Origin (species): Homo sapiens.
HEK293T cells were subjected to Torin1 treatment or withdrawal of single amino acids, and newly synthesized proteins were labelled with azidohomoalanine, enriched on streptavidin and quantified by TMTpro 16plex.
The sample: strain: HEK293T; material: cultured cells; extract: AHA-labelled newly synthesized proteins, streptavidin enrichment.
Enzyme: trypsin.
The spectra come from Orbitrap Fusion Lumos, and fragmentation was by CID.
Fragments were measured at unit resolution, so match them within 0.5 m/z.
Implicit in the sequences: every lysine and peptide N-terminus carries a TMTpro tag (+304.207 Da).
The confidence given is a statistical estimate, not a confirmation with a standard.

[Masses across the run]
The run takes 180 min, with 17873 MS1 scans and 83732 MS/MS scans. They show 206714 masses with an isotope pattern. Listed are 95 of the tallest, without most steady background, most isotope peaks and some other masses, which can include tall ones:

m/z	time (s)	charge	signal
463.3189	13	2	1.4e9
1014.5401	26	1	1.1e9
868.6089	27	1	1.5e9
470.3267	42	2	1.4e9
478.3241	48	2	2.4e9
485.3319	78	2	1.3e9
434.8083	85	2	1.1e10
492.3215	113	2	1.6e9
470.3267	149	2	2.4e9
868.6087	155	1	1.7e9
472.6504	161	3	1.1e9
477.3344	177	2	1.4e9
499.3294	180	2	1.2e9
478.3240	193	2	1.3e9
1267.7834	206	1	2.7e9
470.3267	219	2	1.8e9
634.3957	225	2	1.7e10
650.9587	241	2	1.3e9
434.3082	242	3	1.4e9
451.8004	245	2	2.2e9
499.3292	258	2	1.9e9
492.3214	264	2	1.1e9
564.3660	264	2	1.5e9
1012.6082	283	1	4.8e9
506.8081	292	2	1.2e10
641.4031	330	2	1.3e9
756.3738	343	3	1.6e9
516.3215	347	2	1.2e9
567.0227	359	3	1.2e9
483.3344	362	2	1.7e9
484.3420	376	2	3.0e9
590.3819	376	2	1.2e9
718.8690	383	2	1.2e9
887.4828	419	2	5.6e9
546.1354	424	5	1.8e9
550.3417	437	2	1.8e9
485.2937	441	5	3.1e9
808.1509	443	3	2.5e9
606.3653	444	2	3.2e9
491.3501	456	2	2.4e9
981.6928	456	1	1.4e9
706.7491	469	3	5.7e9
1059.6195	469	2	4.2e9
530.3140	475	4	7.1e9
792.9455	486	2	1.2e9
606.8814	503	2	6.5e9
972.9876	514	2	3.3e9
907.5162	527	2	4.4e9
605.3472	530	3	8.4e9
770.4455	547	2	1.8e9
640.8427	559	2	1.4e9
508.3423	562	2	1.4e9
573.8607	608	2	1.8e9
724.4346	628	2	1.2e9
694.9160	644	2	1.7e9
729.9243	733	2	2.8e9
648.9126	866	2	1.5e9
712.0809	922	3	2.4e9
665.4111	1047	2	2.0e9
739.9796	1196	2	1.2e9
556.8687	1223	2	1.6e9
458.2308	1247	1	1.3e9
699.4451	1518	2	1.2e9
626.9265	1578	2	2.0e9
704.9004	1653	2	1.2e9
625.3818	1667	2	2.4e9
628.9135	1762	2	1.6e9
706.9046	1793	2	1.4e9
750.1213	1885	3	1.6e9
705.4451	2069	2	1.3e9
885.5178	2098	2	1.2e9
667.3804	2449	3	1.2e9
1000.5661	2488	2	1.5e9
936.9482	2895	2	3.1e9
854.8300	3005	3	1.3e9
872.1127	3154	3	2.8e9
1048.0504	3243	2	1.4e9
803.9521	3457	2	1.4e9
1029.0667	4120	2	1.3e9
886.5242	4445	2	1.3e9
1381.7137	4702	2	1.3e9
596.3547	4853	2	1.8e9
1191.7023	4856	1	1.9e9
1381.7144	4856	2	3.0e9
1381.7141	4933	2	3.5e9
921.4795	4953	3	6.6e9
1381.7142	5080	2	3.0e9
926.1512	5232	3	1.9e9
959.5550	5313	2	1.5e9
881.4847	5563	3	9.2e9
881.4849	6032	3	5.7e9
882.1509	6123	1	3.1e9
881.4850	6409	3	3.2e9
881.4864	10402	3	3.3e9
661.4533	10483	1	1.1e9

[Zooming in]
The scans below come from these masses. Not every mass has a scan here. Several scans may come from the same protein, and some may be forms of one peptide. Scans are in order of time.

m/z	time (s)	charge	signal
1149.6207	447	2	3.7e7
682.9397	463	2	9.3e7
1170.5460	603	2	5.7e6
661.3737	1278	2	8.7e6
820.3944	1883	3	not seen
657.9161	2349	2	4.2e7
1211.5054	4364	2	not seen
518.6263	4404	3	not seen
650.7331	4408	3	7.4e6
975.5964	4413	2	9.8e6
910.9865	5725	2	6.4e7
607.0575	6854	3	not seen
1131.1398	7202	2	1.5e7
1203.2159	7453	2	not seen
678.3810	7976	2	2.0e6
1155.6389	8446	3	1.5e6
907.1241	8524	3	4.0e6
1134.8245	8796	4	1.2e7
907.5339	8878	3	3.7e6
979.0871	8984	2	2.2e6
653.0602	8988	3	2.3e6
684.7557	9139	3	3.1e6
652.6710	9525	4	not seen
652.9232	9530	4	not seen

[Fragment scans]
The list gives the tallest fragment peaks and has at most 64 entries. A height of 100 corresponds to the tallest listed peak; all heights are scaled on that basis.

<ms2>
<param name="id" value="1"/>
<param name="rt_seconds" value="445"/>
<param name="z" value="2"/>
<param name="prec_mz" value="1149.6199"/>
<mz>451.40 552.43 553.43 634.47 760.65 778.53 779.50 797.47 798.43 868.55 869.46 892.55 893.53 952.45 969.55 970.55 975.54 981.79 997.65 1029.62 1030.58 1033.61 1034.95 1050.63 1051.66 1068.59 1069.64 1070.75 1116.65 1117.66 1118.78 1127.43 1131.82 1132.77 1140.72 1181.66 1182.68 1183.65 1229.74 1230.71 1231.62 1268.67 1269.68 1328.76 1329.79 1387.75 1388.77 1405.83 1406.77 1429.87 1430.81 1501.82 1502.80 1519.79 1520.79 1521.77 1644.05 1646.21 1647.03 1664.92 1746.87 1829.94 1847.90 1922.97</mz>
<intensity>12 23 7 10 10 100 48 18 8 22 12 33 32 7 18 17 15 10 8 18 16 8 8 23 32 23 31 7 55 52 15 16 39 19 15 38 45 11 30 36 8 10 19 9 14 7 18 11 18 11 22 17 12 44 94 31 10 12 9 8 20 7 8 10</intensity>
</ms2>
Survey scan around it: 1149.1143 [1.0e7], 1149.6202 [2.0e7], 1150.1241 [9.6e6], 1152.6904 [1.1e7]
Interpreted peaks: 451.40 -> y1; 552.43 -> y2; 778.53 -> y4; 893.53 -> y5; 1030.58 -> y6; 1117.66 -> y7; 1230.71 -> y8; 1329.79 -> y9; 1430.81 -> y10; 1501.82 -> y11; 1664.92 -> y12; 1922.97 -> y15; 634.47 -> b4; 797.47 -> b5; 868.55 -> b6; 969.55 -> b7; 1068.59 -> b8; 1181.66 -> b9; 1268.67 -> b10; 1405.83 -> b11; 1520.79 -> b12; 1746.87 -> b14; 1847.90 -> b15; 952.45 -> b7-NH3; 1050.63 -> b8-H2O; 1387.75 -> b11-H2O; 1388.77 -> b11-NH3; 1829.94 -> b15-H2O; 1140.72 -> precursor-H2O^2+; 553.43 -> y2 M+1; 779.50 -> y4 M+1; 798.43 -> b5 M+1; 869.46 -> b6 M+1; 1118.78 -> y7 M+1; 1231.62 -> y8 M+1; 1521.77 -> b12 M+1
Proposed peptide: ASGNYATVISHN[+0.9840]PETK (strong)
Source protein: Large ribosomal subunit protein uL2 (RPL8, P62917)

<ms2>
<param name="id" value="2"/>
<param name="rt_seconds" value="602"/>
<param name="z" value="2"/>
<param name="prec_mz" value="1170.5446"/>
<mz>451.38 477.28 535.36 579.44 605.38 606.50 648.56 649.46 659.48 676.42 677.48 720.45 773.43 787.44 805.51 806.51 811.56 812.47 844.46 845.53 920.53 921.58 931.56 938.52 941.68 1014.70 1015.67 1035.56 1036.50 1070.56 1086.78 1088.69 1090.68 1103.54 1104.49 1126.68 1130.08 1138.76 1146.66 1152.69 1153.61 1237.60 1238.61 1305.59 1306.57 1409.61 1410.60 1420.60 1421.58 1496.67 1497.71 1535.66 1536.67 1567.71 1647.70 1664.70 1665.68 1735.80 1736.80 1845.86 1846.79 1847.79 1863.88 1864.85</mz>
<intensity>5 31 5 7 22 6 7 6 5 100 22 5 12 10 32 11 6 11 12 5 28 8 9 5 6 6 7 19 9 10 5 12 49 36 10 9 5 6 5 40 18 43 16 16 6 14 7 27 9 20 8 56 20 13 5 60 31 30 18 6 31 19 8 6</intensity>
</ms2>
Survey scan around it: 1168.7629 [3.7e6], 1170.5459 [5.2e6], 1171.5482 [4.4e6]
Interpreted peaks: 579.44 -> y5; 676.42 -> y6; 805.51 -> y7; 920.53 -> y8; 1035.56 -> y9; 1237.60 -> y11; 1409.61 -> y13; 1496.67 -> y14; 1567.71 -> y15; 1735.80 -> y17; 1863.88 -> y18; 477.28 -> b2; 605.38 -> b3; 773.43 -> b5; 844.46 -> b6; 931.56 -> b7; 1103.54 -> b9; 1305.59 -> b11; 1420.60 -> b12; 1535.66 -> b13; 1664.70 -> b14; 659.48 -> y6-NH3; 787.44 -> y7-H2O; 1845.86 -> y18-H2O; 1846.79 -> y18-NH3; 1647.70 -> b14-NH3; 606.50 -> b3 M+1; 677.48 -> y6 M+1; 806.51 -> y7 M+1; 845.53 -> b6 M+1; 921.58 -> y8 M+1; 1036.50 -> y9 M+1; 1104.49 -> b9 M+1; 1238.61 -> y11 M+1; 1306.57 -> b11 M+1; 1410.60 -> y13 M+1; 1421.58 -> b12 M+1; 1497.71 -> y14 M+1; 1536.67 -> b13 M+1; 1665.68 -> b14 M+1; 1736.80 -> y17 M+1; 1847.79 -> y18-NH3 M+1; 1864.85 -> y18 M+1
Proposed peptide: GDQPAASGDSDDDEPPPLPR (very strong)
Source protein: Membrane-associated progesterone receptor component 1 (PGRMC1, O00264)

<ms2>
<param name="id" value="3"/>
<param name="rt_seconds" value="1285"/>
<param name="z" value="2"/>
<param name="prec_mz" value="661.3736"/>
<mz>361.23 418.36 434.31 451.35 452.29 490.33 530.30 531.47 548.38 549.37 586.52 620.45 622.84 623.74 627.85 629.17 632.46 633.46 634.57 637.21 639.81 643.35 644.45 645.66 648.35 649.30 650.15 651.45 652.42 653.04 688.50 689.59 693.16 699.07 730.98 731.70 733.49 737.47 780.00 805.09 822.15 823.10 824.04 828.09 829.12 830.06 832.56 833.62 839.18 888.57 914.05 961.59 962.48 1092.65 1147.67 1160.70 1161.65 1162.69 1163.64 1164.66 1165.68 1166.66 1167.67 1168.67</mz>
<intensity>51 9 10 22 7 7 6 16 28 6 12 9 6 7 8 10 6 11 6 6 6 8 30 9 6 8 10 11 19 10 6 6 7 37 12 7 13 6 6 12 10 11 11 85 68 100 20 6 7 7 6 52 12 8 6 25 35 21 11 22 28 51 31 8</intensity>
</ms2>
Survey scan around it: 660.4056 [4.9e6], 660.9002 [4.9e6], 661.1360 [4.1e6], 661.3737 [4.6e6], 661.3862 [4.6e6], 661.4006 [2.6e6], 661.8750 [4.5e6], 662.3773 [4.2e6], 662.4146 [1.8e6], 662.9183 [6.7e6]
Interpreted peaks: 361.23 -> y2; 490.33 -> y3; 888.57 -> y7; 434.31 -> b1; 620.45 -> b3; 733.49 -> b4; 832.56 -> b5; 961.59 -> b6; 1147.67 -> b7; 652.42 -> precursor-H2O^2+; 833.62 -> b5 M+1; 962.48 -> b6 M+1
Proposed peptide: ESVLVEWR (strong)
Source protein: WD repeat-containing protein 75 (WDR75, Q8IWA0)

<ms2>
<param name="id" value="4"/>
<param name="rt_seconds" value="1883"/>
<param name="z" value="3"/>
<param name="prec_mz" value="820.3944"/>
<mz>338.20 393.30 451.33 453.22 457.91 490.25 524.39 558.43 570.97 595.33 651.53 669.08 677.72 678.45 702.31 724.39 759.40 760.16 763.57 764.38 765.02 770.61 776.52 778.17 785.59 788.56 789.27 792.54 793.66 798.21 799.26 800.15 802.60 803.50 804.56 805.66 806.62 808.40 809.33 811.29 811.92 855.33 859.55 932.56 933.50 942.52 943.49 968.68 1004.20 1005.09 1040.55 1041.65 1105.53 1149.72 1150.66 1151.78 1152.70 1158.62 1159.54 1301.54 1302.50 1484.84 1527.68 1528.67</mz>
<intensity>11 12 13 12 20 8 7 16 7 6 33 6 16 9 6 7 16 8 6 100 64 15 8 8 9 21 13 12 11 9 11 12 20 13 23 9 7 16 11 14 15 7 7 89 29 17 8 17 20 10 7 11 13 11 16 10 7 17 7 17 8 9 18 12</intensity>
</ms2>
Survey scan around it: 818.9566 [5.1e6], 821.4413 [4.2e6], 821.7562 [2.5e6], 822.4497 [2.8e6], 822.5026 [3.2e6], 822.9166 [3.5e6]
Interpreted peaks: 338.20 -> y2; 453.22 -> y3; 524.39 -> y4; 595.33 -> y5; 724.39 -> y6; 855.33 -> y7; 942.52 -> y8; 1105.53 -> y9; 1301.54 -> y11; 651.53 -> y11^2+; 1527.68 -> y13; 764.38 -> y13^2+; 558.43 -> b3; 702.31 -> b5; 932.56 -> b7; 1158.62 -> b9; 759.40 -> b12^2+; 968.68 -> b16^2+; 1004.20 -> b17^2+; 1040.55 -> y19-H2O^2+; 785.59 -> b6-H2O; 669.08 -> b11-H2O^2+; 859.55 -> b14-H2O^2+; 933.50 -> b7 M+1; 943.49 -> y8 M+1; 1159.54 -> b9 M+1; 1302.50 -> y11 M+1; 1528.67 -> y13 M+1
Proposed peptide: GPVSGTEPEPVYSMEAADYR (very strong)
Source protein: Src substrate cortactin (CTTN, Q14247)

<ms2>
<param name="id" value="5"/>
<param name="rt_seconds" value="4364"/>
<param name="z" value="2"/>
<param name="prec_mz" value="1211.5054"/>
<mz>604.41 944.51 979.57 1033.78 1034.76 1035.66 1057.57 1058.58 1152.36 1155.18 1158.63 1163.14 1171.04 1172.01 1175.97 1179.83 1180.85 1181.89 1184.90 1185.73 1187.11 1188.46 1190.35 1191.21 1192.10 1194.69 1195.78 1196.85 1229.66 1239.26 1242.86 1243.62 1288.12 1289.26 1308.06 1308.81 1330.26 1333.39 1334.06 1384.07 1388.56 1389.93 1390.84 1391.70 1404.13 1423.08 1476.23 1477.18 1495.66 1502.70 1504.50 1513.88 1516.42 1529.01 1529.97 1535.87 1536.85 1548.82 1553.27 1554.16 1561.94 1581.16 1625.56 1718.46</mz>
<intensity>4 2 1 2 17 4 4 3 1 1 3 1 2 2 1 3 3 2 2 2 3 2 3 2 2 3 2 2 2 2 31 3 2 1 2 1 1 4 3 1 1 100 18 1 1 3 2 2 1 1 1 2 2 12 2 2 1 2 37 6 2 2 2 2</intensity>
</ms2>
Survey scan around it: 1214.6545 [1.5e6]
Interpreted peaks: no assignments
Proposed peptide: no confident match

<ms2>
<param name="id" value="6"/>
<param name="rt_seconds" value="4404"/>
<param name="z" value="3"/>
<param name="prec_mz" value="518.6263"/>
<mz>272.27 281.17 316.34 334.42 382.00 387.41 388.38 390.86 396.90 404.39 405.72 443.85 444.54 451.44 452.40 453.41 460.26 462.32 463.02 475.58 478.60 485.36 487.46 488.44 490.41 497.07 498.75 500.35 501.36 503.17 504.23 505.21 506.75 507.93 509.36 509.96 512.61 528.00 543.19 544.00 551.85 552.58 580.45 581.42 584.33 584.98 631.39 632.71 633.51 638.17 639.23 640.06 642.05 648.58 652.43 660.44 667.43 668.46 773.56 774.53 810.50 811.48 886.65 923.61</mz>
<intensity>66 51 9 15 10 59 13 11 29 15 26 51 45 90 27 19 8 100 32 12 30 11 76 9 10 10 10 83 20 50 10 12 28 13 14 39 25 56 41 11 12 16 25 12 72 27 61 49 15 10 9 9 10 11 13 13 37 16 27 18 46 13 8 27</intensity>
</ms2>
Interpreted peaks: 272.27 -> y2; 387.41 -> y3; 500.35 -> y4; 631.39 -> y5; 316.34 -> y5^2+; 652.43 -> b3; 810.50 -> b5; 405.72 -> b5^2+; 923.61 -> b6; 462.32 -> b6^2+; 528.00 -> b7^2+; 584.33 -> b8^2+; 642.05 -> b9^2+; 396.90 -> b5-H2O^2+; 388.38 -> y3 M+1; 501.36 -> y4 M+1; 811.48 -> b5 M+1
Proposed peptide: SIFTGLMIDPR (very strong)
Source protein: WD repeat-containing protein 75 (WDR75, Q8IWA0)

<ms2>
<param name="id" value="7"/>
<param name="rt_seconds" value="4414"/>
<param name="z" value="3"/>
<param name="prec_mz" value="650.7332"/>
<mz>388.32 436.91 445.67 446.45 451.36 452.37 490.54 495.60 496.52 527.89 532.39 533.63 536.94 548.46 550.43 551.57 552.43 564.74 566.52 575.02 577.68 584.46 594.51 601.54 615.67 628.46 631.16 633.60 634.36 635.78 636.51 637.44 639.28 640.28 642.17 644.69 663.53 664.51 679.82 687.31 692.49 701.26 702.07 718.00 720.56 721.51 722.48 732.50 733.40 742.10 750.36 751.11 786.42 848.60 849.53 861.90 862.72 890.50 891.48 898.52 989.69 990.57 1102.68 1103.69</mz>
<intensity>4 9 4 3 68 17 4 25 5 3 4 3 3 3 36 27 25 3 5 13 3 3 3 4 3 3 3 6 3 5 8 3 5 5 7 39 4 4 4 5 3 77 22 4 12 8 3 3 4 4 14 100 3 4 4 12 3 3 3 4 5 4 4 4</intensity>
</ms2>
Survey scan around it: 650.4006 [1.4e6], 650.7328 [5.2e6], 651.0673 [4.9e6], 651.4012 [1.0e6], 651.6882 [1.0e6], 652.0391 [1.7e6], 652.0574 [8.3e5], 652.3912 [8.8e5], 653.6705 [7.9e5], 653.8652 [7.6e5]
Interpreted peaks: 451.36 -> y1; 550.43 -> y2; 663.53 -> y3; 720.56 -> y4; 848.60 -> y5; 566.52 -> y8^2+; 732.50 -> b4; 890.50 -> b6; 989.69 -> b7; 495.60 -> b7^2+; 1102.68 -> b8; 644.69 -> b10^2+; 701.26 -> b11^2+; 750.36 -> b12^2+; 436.91 -> b6-H2O^2+; 452.37 -> y1 M+1
Proposed peptide: NLEASAVIQGLVK (very strong)
Source protein: WD repeat-containing protein 75 (WDR75, Q8IWA0)

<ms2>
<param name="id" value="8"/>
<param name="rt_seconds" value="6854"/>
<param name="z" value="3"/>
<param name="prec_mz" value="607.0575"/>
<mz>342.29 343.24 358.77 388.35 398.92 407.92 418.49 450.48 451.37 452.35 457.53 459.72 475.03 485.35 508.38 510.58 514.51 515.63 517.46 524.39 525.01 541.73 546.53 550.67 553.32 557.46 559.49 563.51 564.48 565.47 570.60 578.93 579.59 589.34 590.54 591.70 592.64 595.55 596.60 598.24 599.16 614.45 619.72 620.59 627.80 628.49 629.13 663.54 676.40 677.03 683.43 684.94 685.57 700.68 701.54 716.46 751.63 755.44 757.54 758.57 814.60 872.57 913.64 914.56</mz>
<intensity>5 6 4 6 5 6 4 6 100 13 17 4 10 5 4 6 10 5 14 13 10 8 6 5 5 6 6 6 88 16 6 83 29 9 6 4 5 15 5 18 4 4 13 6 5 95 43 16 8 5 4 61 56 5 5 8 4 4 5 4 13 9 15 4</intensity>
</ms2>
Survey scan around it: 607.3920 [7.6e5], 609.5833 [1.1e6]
Interpreted peaks: 451.37 -> y1; 564.48 -> y2; 663.54 -> y3; 517.46 -> b2; 614.45 -> b3; 814.60 -> b5; 913.64 -> b6; 457.53 -> b6^2+; 514.51 -> b7^2+; 578.93 -> b8^2+; 628.49 -> b9^2+; 684.94 -> b10^2+; 619.72 -> b9-H2O^2+; 452.35 -> y1 M+1; 565.47 -> y2 M+1; 914.56 -> b6 M+1
Proposed peptide: VLPSIVNEVLK (very strong)
Source protein: Prohibitin-2 (PHB2, Q99623)

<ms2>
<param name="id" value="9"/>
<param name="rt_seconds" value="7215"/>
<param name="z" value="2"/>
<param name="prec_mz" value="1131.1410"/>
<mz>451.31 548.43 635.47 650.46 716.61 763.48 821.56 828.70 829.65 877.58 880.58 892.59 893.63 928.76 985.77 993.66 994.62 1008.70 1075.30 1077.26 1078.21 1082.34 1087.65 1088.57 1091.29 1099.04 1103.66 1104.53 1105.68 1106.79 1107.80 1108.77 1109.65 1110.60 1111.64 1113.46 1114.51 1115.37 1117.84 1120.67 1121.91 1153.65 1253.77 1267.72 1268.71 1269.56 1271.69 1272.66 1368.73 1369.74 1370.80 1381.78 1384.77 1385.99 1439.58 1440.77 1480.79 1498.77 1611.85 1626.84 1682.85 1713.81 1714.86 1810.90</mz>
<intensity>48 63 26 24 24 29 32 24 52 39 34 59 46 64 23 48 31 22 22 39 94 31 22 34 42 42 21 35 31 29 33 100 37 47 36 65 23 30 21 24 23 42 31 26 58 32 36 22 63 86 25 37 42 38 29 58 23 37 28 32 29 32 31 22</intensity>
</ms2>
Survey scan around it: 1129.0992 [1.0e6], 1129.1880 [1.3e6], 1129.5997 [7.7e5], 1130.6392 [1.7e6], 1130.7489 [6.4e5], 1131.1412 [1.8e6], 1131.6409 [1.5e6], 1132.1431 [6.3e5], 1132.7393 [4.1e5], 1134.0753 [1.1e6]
Interpreted peaks: 451.31 -> y1; 548.43 -> y2; 635.47 -> y3; 877.58 -> y5; 1153.65 -> y7; 1268.71 -> y8; 1381.78 -> y9; 880.58 -> b5; 993.66 -> b6; 1108.77 -> b7; 1271.69 -> b8; 1384.77 -> b9; 1498.77 -> b10; 1626.84 -> b11; 1713.81 -> b12; 1810.90 -> b13; 763.48 -> y4 or b4-H2O; 1480.79 -> y10 or b10-H2O; 994.62 -> b6 M+1; 1109.65 -> b7 M+1; 1269.56 -> y8 M+1; 1272.66 -> b8 M+1
Proposed peptide: ELSFVLDYINQSPK (strong)
Source protein: WD repeat-containing protein 75 (WDR75, Q8IWA0)

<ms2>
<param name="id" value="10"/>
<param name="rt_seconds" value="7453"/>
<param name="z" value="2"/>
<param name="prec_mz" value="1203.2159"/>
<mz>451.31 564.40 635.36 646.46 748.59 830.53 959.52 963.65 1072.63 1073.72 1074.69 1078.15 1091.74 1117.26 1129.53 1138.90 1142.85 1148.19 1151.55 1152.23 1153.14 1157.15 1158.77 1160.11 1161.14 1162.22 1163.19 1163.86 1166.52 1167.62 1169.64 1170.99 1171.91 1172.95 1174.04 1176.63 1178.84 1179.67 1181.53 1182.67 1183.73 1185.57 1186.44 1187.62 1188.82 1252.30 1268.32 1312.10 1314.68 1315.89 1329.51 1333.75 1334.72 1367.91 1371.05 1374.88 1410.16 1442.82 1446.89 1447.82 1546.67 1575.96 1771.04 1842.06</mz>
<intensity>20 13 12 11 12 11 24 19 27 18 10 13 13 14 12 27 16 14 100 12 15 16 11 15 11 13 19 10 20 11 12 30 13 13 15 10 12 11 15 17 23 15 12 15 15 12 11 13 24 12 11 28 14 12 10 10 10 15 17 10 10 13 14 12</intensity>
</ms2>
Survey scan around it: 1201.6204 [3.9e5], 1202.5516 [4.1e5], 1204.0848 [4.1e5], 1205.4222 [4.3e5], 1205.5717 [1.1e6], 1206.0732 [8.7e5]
Interpreted peaks: 451.31 -> y1; 564.40 -> y2; 635.36 -> y3; 748.59 -> y4; 963.65 -> y6; 1091.74 -> y7; 1333.75 -> y9; 1446.89 -> y10; 1575.96 -> y11; 646.46 -> b3; 830.53 -> b5; 959.52 -> b6; 1072.63 -> b7; 1314.68 -> b9; 1442.82 -> b10; 1771.04 -> b13; 1842.06 -> b14; 1183.73 -> b8-H2O; 1073.72 -> b7 M+1; 1334.72 -> y9 M+1; 1447.82 -> y10 M+1
Proposed peptide: NVQALEIELQSQLALK (very strong)
Source protein: Keratin, type I cytoskeletal 10 (KRT10, P13645) (or a close relative), a common contaminant

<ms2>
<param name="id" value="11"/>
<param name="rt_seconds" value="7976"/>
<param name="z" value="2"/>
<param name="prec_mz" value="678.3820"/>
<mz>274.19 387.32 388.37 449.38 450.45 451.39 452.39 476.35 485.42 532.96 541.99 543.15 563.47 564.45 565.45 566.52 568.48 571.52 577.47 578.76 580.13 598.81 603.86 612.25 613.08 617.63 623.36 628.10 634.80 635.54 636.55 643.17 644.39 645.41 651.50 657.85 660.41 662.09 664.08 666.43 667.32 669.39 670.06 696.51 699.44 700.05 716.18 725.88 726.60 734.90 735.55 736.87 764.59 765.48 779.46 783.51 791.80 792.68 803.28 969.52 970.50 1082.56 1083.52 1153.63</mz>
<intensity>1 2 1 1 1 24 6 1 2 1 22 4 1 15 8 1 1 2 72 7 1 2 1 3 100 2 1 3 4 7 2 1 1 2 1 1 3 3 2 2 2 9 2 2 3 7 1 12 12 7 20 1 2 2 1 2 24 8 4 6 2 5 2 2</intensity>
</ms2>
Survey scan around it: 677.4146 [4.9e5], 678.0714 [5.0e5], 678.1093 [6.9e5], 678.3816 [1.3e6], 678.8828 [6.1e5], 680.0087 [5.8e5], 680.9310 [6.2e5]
Interpreted peaks: 660.41 -> y6; 696.51 -> b3; 783.51 -> b4; 969.52 -> b5; 1082.56 -> b6; 669.39 -> precursor-H2O^2+; 970.50 -> b5 M+1; 1083.52 -> b6 M+1
Proposed peptide: IDYSWIAAL (strong)
Source protein: WD repeat-containing protein 75 (WDR75, Q8IWA0)

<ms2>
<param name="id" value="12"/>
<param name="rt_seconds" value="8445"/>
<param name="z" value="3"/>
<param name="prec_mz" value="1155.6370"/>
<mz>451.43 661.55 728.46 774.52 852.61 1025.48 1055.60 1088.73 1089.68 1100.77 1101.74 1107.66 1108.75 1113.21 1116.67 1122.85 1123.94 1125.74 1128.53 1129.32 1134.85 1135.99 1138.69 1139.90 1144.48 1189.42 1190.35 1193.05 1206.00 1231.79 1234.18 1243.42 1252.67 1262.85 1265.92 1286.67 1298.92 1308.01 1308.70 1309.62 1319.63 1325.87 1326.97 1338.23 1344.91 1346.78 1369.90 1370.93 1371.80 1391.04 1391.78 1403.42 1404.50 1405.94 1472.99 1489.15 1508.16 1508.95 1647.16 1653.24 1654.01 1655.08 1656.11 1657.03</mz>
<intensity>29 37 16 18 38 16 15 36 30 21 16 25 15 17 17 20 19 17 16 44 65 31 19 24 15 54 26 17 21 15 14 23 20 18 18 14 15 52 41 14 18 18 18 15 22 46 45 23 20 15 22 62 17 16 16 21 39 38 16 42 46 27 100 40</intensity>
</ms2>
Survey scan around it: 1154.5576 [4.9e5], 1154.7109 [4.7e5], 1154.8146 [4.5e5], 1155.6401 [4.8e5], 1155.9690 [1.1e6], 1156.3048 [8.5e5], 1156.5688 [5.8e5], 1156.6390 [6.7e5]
Interpreted peaks: 451.43 -> y1; 661.55 -> y3; 774.52 -> y4; 1265.92 -> y8; 1508.95 -> y10; 1189.42 -> y18^2+; 852.61 -> b5; 1088.73 -> b7; 1369.90 -> b10; 1100.77 -> b17^2+; 1508.16 -> b24^2+; 1089.68 -> b7 M+1; 1370.93 -> b10 M+1
Proposed peptide: ISSLM[+15.9949]HVPPSLFTEPNEISQYLPIK (strong)
Source protein: TIP41-like protein (TIPRL, O75663)

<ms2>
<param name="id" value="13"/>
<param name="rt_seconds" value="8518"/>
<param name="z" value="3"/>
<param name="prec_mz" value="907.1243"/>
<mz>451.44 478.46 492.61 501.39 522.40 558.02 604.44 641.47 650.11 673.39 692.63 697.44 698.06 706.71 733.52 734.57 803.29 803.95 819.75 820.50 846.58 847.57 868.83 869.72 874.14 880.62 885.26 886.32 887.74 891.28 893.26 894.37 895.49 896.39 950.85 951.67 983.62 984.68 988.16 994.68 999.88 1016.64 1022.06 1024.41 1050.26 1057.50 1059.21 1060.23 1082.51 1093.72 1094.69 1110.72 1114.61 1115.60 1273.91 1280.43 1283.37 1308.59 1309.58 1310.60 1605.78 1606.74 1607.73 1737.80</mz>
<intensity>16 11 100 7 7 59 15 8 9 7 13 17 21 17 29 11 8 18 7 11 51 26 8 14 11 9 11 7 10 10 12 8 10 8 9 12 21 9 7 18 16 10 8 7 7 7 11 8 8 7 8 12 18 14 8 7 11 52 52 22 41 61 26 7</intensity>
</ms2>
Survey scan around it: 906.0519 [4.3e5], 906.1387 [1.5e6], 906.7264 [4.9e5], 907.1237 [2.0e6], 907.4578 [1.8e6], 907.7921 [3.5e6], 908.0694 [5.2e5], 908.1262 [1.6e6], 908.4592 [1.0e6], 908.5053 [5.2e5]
Interpreted peaks: 501.39 -> y4; 673.39 -> y6; 820.50 -> y7; 951.67 -> y8; 1082.51 -> y9; 1308.59 -> y11; 1605.78 -> y14; 868.83 -> y15^2+; 604.44 -> b3; 733.52 -> b4; 846.58 -> b5; 983.62 -> b6; 492.61 -> b6^2+; 1114.61 -> b7; 558.02 -> b7^2+; 650.11 -> b9^2+; 706.71 -> b10^2+; 819.75 -> b12^2+; 885.26 -> b13^2+; 950.85 -> b14^2+; 1024.41 -> b15^2+; 697.44 -> b10-H2O^2+; 734.57 -> b4 M+1; 847.57 -> b5 M+1; 984.68 -> b6 M+1; 1115.60 -> b7 M+1; 1309.58 -> y11 M+1
Proposed peptide: LADELHMPSLPEMMFGDNVLR (very strong)
Source protein: TIP41-like protein (TIPRL, O75663)

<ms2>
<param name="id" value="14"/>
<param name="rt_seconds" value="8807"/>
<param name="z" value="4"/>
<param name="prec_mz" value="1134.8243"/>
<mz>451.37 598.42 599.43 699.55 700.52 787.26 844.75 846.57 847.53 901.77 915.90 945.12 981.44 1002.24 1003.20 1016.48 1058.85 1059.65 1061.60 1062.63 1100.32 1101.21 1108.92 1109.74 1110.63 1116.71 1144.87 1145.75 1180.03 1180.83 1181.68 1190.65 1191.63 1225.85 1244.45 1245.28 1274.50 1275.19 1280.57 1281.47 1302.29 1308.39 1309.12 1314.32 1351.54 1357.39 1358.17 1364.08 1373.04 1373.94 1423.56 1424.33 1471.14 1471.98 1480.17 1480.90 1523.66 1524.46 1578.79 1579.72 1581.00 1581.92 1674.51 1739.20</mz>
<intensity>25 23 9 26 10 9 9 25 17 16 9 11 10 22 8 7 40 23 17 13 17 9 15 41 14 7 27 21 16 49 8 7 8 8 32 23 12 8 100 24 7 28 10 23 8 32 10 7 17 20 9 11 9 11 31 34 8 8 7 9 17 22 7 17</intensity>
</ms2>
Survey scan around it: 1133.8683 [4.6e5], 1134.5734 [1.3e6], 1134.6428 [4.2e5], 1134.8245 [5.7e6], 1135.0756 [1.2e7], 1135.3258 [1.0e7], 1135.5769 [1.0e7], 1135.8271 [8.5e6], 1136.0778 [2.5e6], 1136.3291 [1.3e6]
Interpreted peaks: 451.37 -> y1; 598.42 -> y2; 699.55 -> y3; 846.57 -> y4; 1061.60 -> y6; 1190.65 -> y7; 1578.79 -> y10; 787.26 -> b8^2+; 844.75 -> b9^2+; 1002.24 -> b12^2+; 1058.85 -> b13^2+; 1144.87 -> b15^2+; 1180.03 -> b16^2+; 1244.45 -> b17^2+; 1308.39 -> b18^2+; 1373.04 -> b19^2+; 1423.56 -> b20^2+; 1480.17 -> b21^2+; 1523.66 -> b22^2+; 1581.00 -> b23^2+; 599.43 -> y2 M+1; 700.52 -> y3 M+1; 847.53 -> y4 M+1; 1062.63 -> y6 M+1
Proposed peptide: EALKDEYDDLSDLTAAQQETLSDWESQFTFK (very strong)
Source protein: Membrane-associated progesterone receptor component 1 (PGRMC1, O00264)

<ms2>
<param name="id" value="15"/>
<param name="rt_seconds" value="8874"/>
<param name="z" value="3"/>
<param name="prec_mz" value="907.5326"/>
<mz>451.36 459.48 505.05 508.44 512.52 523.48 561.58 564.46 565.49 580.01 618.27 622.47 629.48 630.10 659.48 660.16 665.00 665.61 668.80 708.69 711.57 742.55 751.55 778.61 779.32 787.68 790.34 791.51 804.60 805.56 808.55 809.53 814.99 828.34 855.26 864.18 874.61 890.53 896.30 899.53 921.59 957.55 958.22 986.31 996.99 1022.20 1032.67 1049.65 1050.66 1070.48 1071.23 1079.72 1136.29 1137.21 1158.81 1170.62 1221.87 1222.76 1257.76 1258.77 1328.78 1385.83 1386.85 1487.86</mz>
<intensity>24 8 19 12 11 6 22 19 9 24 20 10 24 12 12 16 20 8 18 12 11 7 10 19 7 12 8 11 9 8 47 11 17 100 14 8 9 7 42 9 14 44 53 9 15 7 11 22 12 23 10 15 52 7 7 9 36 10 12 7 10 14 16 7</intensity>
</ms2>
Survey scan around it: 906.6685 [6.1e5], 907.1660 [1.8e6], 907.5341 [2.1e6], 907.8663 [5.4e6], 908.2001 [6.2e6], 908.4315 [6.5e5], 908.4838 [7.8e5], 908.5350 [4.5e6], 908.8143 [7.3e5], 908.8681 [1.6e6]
Interpreted peaks: 451.36 -> y1; 564.46 -> y2; 711.57 -> y3; 899.53 -> y5; 1385.83 -> y9; 921.59 -> y13^2+; 629.48 -> b3; 742.55 -> b4; 505.05 -> b6^2+; 561.58 -> b7^2+; 668.80 -> b9^2+; 855.26 -> b12^2+; 659.48 -> b9-H2O^2+
Proposed peptide: NLPLHELITPEFISTFIK (very strong)
Source protein: Ribonuclease P protein subunit p40 (RPP40, O75818)

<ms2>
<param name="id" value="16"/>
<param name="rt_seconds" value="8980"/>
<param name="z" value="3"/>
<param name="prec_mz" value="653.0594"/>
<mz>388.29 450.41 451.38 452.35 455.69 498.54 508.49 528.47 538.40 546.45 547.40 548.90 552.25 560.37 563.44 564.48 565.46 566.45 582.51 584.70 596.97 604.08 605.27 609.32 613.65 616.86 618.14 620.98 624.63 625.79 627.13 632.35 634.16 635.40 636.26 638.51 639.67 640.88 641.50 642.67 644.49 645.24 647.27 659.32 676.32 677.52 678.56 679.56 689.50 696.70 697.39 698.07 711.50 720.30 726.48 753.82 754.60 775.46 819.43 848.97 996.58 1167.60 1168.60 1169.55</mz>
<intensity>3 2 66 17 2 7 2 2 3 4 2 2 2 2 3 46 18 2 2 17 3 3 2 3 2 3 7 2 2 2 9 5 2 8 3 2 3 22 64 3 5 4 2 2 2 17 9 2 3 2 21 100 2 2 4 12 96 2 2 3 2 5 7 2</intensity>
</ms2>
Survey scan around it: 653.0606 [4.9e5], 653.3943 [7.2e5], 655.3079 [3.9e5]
Interpreted peaks: 451.38 -> y1; 564.48 -> y2; 538.40 -> y7^2+; 498.54 -> b5^2+; 1167.60 -> b7; 584.70 -> b7^2+; 640.88 -> b8^2+; 697.39 -> b9^2+; 753.82 -> b10^2+; 546.45 -> y2-H2O; 677.52 -> y3 or y9^2+; 452.35 -> y1 M+1; 565.46 -> y2 M+1
Proposed peptide: LWDYIDGILIK (very strong)
Source protein: WD repeat-containing protein 75 (WDR75, Q8IWA0)

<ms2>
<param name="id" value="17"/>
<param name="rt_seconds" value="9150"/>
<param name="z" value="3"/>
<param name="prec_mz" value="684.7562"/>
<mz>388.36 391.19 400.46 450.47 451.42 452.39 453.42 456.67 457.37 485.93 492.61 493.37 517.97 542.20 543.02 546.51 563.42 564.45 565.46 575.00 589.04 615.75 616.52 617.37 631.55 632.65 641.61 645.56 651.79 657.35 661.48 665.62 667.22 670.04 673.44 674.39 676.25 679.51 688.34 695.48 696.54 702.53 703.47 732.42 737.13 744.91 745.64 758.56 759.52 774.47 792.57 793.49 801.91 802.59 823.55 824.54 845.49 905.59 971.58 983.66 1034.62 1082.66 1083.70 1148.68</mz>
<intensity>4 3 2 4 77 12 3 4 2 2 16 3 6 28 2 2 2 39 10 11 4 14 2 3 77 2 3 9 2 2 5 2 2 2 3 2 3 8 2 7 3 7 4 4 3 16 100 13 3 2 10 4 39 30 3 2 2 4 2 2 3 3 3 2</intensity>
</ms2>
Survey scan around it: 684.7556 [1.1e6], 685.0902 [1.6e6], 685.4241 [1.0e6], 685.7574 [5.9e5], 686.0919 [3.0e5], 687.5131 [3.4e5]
Interpreted peaks: 451.42 -> y1; 564.45 -> y2; 695.48 -> y3; 823.55 -> y4; 631.55 -> b3; 702.53 -> b4; 983.66 -> b7; 492.61 -> b7^2+; 1082.66 -> b8; 542.20 -> b8^2+; 615.75 -> b9^2+; 744.91 -> b11^2+; 801.91 -> b12^2+; 546.51 -> y2-H2O; 792.57 -> b12-H2O^2+; 452.39 -> y1 M+1; 565.46 -> y2 M+1; 632.65 -> b3 M+1; 696.54 -> y3 M+1; 703.47 -> b4 M+1
Proposed peptide: LNVAPLAVFQMLK (very strong)
Source protein: Mitotic-spindle organizing protein 2B (MZT2B, Q6NZ67) (or a close relative)

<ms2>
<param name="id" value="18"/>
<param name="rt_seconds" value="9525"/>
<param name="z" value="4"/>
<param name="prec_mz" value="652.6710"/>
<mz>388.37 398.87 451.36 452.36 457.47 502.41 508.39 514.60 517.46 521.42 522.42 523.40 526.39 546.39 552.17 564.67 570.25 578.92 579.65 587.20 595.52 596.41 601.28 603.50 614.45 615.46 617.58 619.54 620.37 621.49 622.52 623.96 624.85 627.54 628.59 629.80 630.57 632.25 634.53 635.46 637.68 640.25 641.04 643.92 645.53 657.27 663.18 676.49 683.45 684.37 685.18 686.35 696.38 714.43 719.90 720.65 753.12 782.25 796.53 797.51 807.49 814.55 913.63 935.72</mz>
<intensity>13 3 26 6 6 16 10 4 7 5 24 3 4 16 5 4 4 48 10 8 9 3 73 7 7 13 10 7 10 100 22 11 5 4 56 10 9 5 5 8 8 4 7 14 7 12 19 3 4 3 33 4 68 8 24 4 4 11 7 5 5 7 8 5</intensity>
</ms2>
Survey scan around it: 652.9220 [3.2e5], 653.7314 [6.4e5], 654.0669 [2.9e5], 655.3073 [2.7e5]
Relative to scan 8, the neutral mass is about 788.50 Da heavier. The peaks in common include scan 8's b2, b3, b5, b6, b8^2+, b9^2+, b10^2+ and y1.
Interpreted peaks: 451.36 -> y1; 522.42 -> y2; 621.49 -> y3; 720.65 -> y4; 807.49 -> y5; 517.46 -> b2; 614.45 -> b3; 814.55 -> b5; 913.63 -> b6; 578.92 -> b8^2+; 628.59 -> b9^2+; 685.18 -> b10^2+; 782.25 -> y9-H2O^2+; 683.45 -> b4-H2O; 796.53 -> b5-H2O; 452.36 -> y1 M+1; 523.40 -> y2 M+1; 622.52 -> y3 M+1
Proposed peptide: VLPSIVNEVLKSVVAK (very strong)
Source protein: Prohibitin-2 (PHB2, Q99623)

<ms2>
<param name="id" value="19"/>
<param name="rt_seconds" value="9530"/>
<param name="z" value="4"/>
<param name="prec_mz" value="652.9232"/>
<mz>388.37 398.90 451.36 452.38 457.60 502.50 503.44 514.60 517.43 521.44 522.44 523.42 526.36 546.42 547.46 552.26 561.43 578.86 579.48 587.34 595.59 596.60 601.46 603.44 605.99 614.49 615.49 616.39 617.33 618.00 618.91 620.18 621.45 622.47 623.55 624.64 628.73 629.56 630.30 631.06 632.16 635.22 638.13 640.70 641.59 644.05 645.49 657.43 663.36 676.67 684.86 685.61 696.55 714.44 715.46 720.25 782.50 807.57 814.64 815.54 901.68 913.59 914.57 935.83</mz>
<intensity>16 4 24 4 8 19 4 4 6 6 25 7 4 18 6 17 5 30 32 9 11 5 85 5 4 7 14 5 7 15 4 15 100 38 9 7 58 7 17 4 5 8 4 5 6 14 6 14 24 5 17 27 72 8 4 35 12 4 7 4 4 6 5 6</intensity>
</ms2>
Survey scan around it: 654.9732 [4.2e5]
Interpreted peaks: 451.36 -> y1; 522.44 -> y2; 621.45 -> y3; 720.25 -> y4; 807.57 -> y5; 517.43 -> b2; 614.49 -> b3; 814.64 -> b5; 913.59 -> b6; 578.86 -> b8^2+; 628.73 -> b9^2+; 684.86 -> b10^2+; 452.38 -> y1 M+1; 523.42 -> y2 M+1; 622.47 -> y3 M+1; 815.54 -> b5 M+1
Proposed peptide: VLPSIVNEVLKSVVAK selected as M+1 (strong)
Source protein: Prohibitin-2 (PHB2, Q99623)

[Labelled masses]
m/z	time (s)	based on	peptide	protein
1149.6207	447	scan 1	ASGNYATVISHN[+0.9840]PETK	RPL8
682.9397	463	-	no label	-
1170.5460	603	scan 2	GDQPAASGDSDDDEPPPLPR	PGRMC1
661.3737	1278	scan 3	ESVLVEWR	WDR75
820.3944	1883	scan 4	GPVSGTEPEPVYSMEAADYR	CTTN
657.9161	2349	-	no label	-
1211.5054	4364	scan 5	no label	-
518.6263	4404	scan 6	SIFTGLMIDPR	WDR75
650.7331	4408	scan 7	NLEASAVIQGLVK	WDR75
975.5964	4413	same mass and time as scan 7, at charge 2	NLEASAVIQGLVK	WDR75
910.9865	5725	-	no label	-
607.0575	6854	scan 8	VLPSIVNEVLK	PHB2
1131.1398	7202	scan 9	ELSFVLDYINQSPK	WDR75
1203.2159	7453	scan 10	NVQALEIELQSQLALK	KRT10 (or a close relative), a contaminant
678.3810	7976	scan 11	IDYSWIAAL	WDR75
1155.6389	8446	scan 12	ISSLM[+15.9949]HVPPSLFTEPNEISQYLPIK	TIPRL
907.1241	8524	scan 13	LADELHMPSLPEMMFGDNVLR	TIPRL
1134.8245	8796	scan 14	EALKDEYDDLSDLTAAQQETLSDWESQFTFK	PGRMC1
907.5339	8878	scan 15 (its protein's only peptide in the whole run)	NLPLHELITPEFISTFIK	RPP40 (rests on one peptide)
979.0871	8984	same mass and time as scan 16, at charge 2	LWDYIDGILIK	WDR75
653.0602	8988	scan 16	LWDYIDGILIK	WDR75
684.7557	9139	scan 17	LNVAPLAVFQMLK	MZT2B (or a close relative)
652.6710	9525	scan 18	VLPSIVNEVLKSVVAK	PHB2
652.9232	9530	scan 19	VLPSIVNEVLKSVVAK selected as M+1	PHB2

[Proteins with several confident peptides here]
- Scans 2 and 14: 2 peptides of Membrane-associated progesterone receptor component 1 (PGRMC1, O00264). These scans cover residues 48-67 and 133-163 of its 195 residues.
- Scans 3, 6, 7, 9, 11 and 16: 6 peptides of WD repeat-containing protein 75 (WDR75, Q8IWA0). These scans cover residues 84-94, 146-159, 269-276, 320-332, 335-345 and 822-830 of its 830 residues.
- Scans 8, 18 and 19: 2 peptides of Prohibitin-2 (PHB2, Q99623). These scans cover residues 132-147 of its 299 residues.
- Scans 12 and 13: 2 peptides of TIP41-like protein (TIPRL, O75663). These scans cover residues 36-56 and 221-245 of its 272 residues.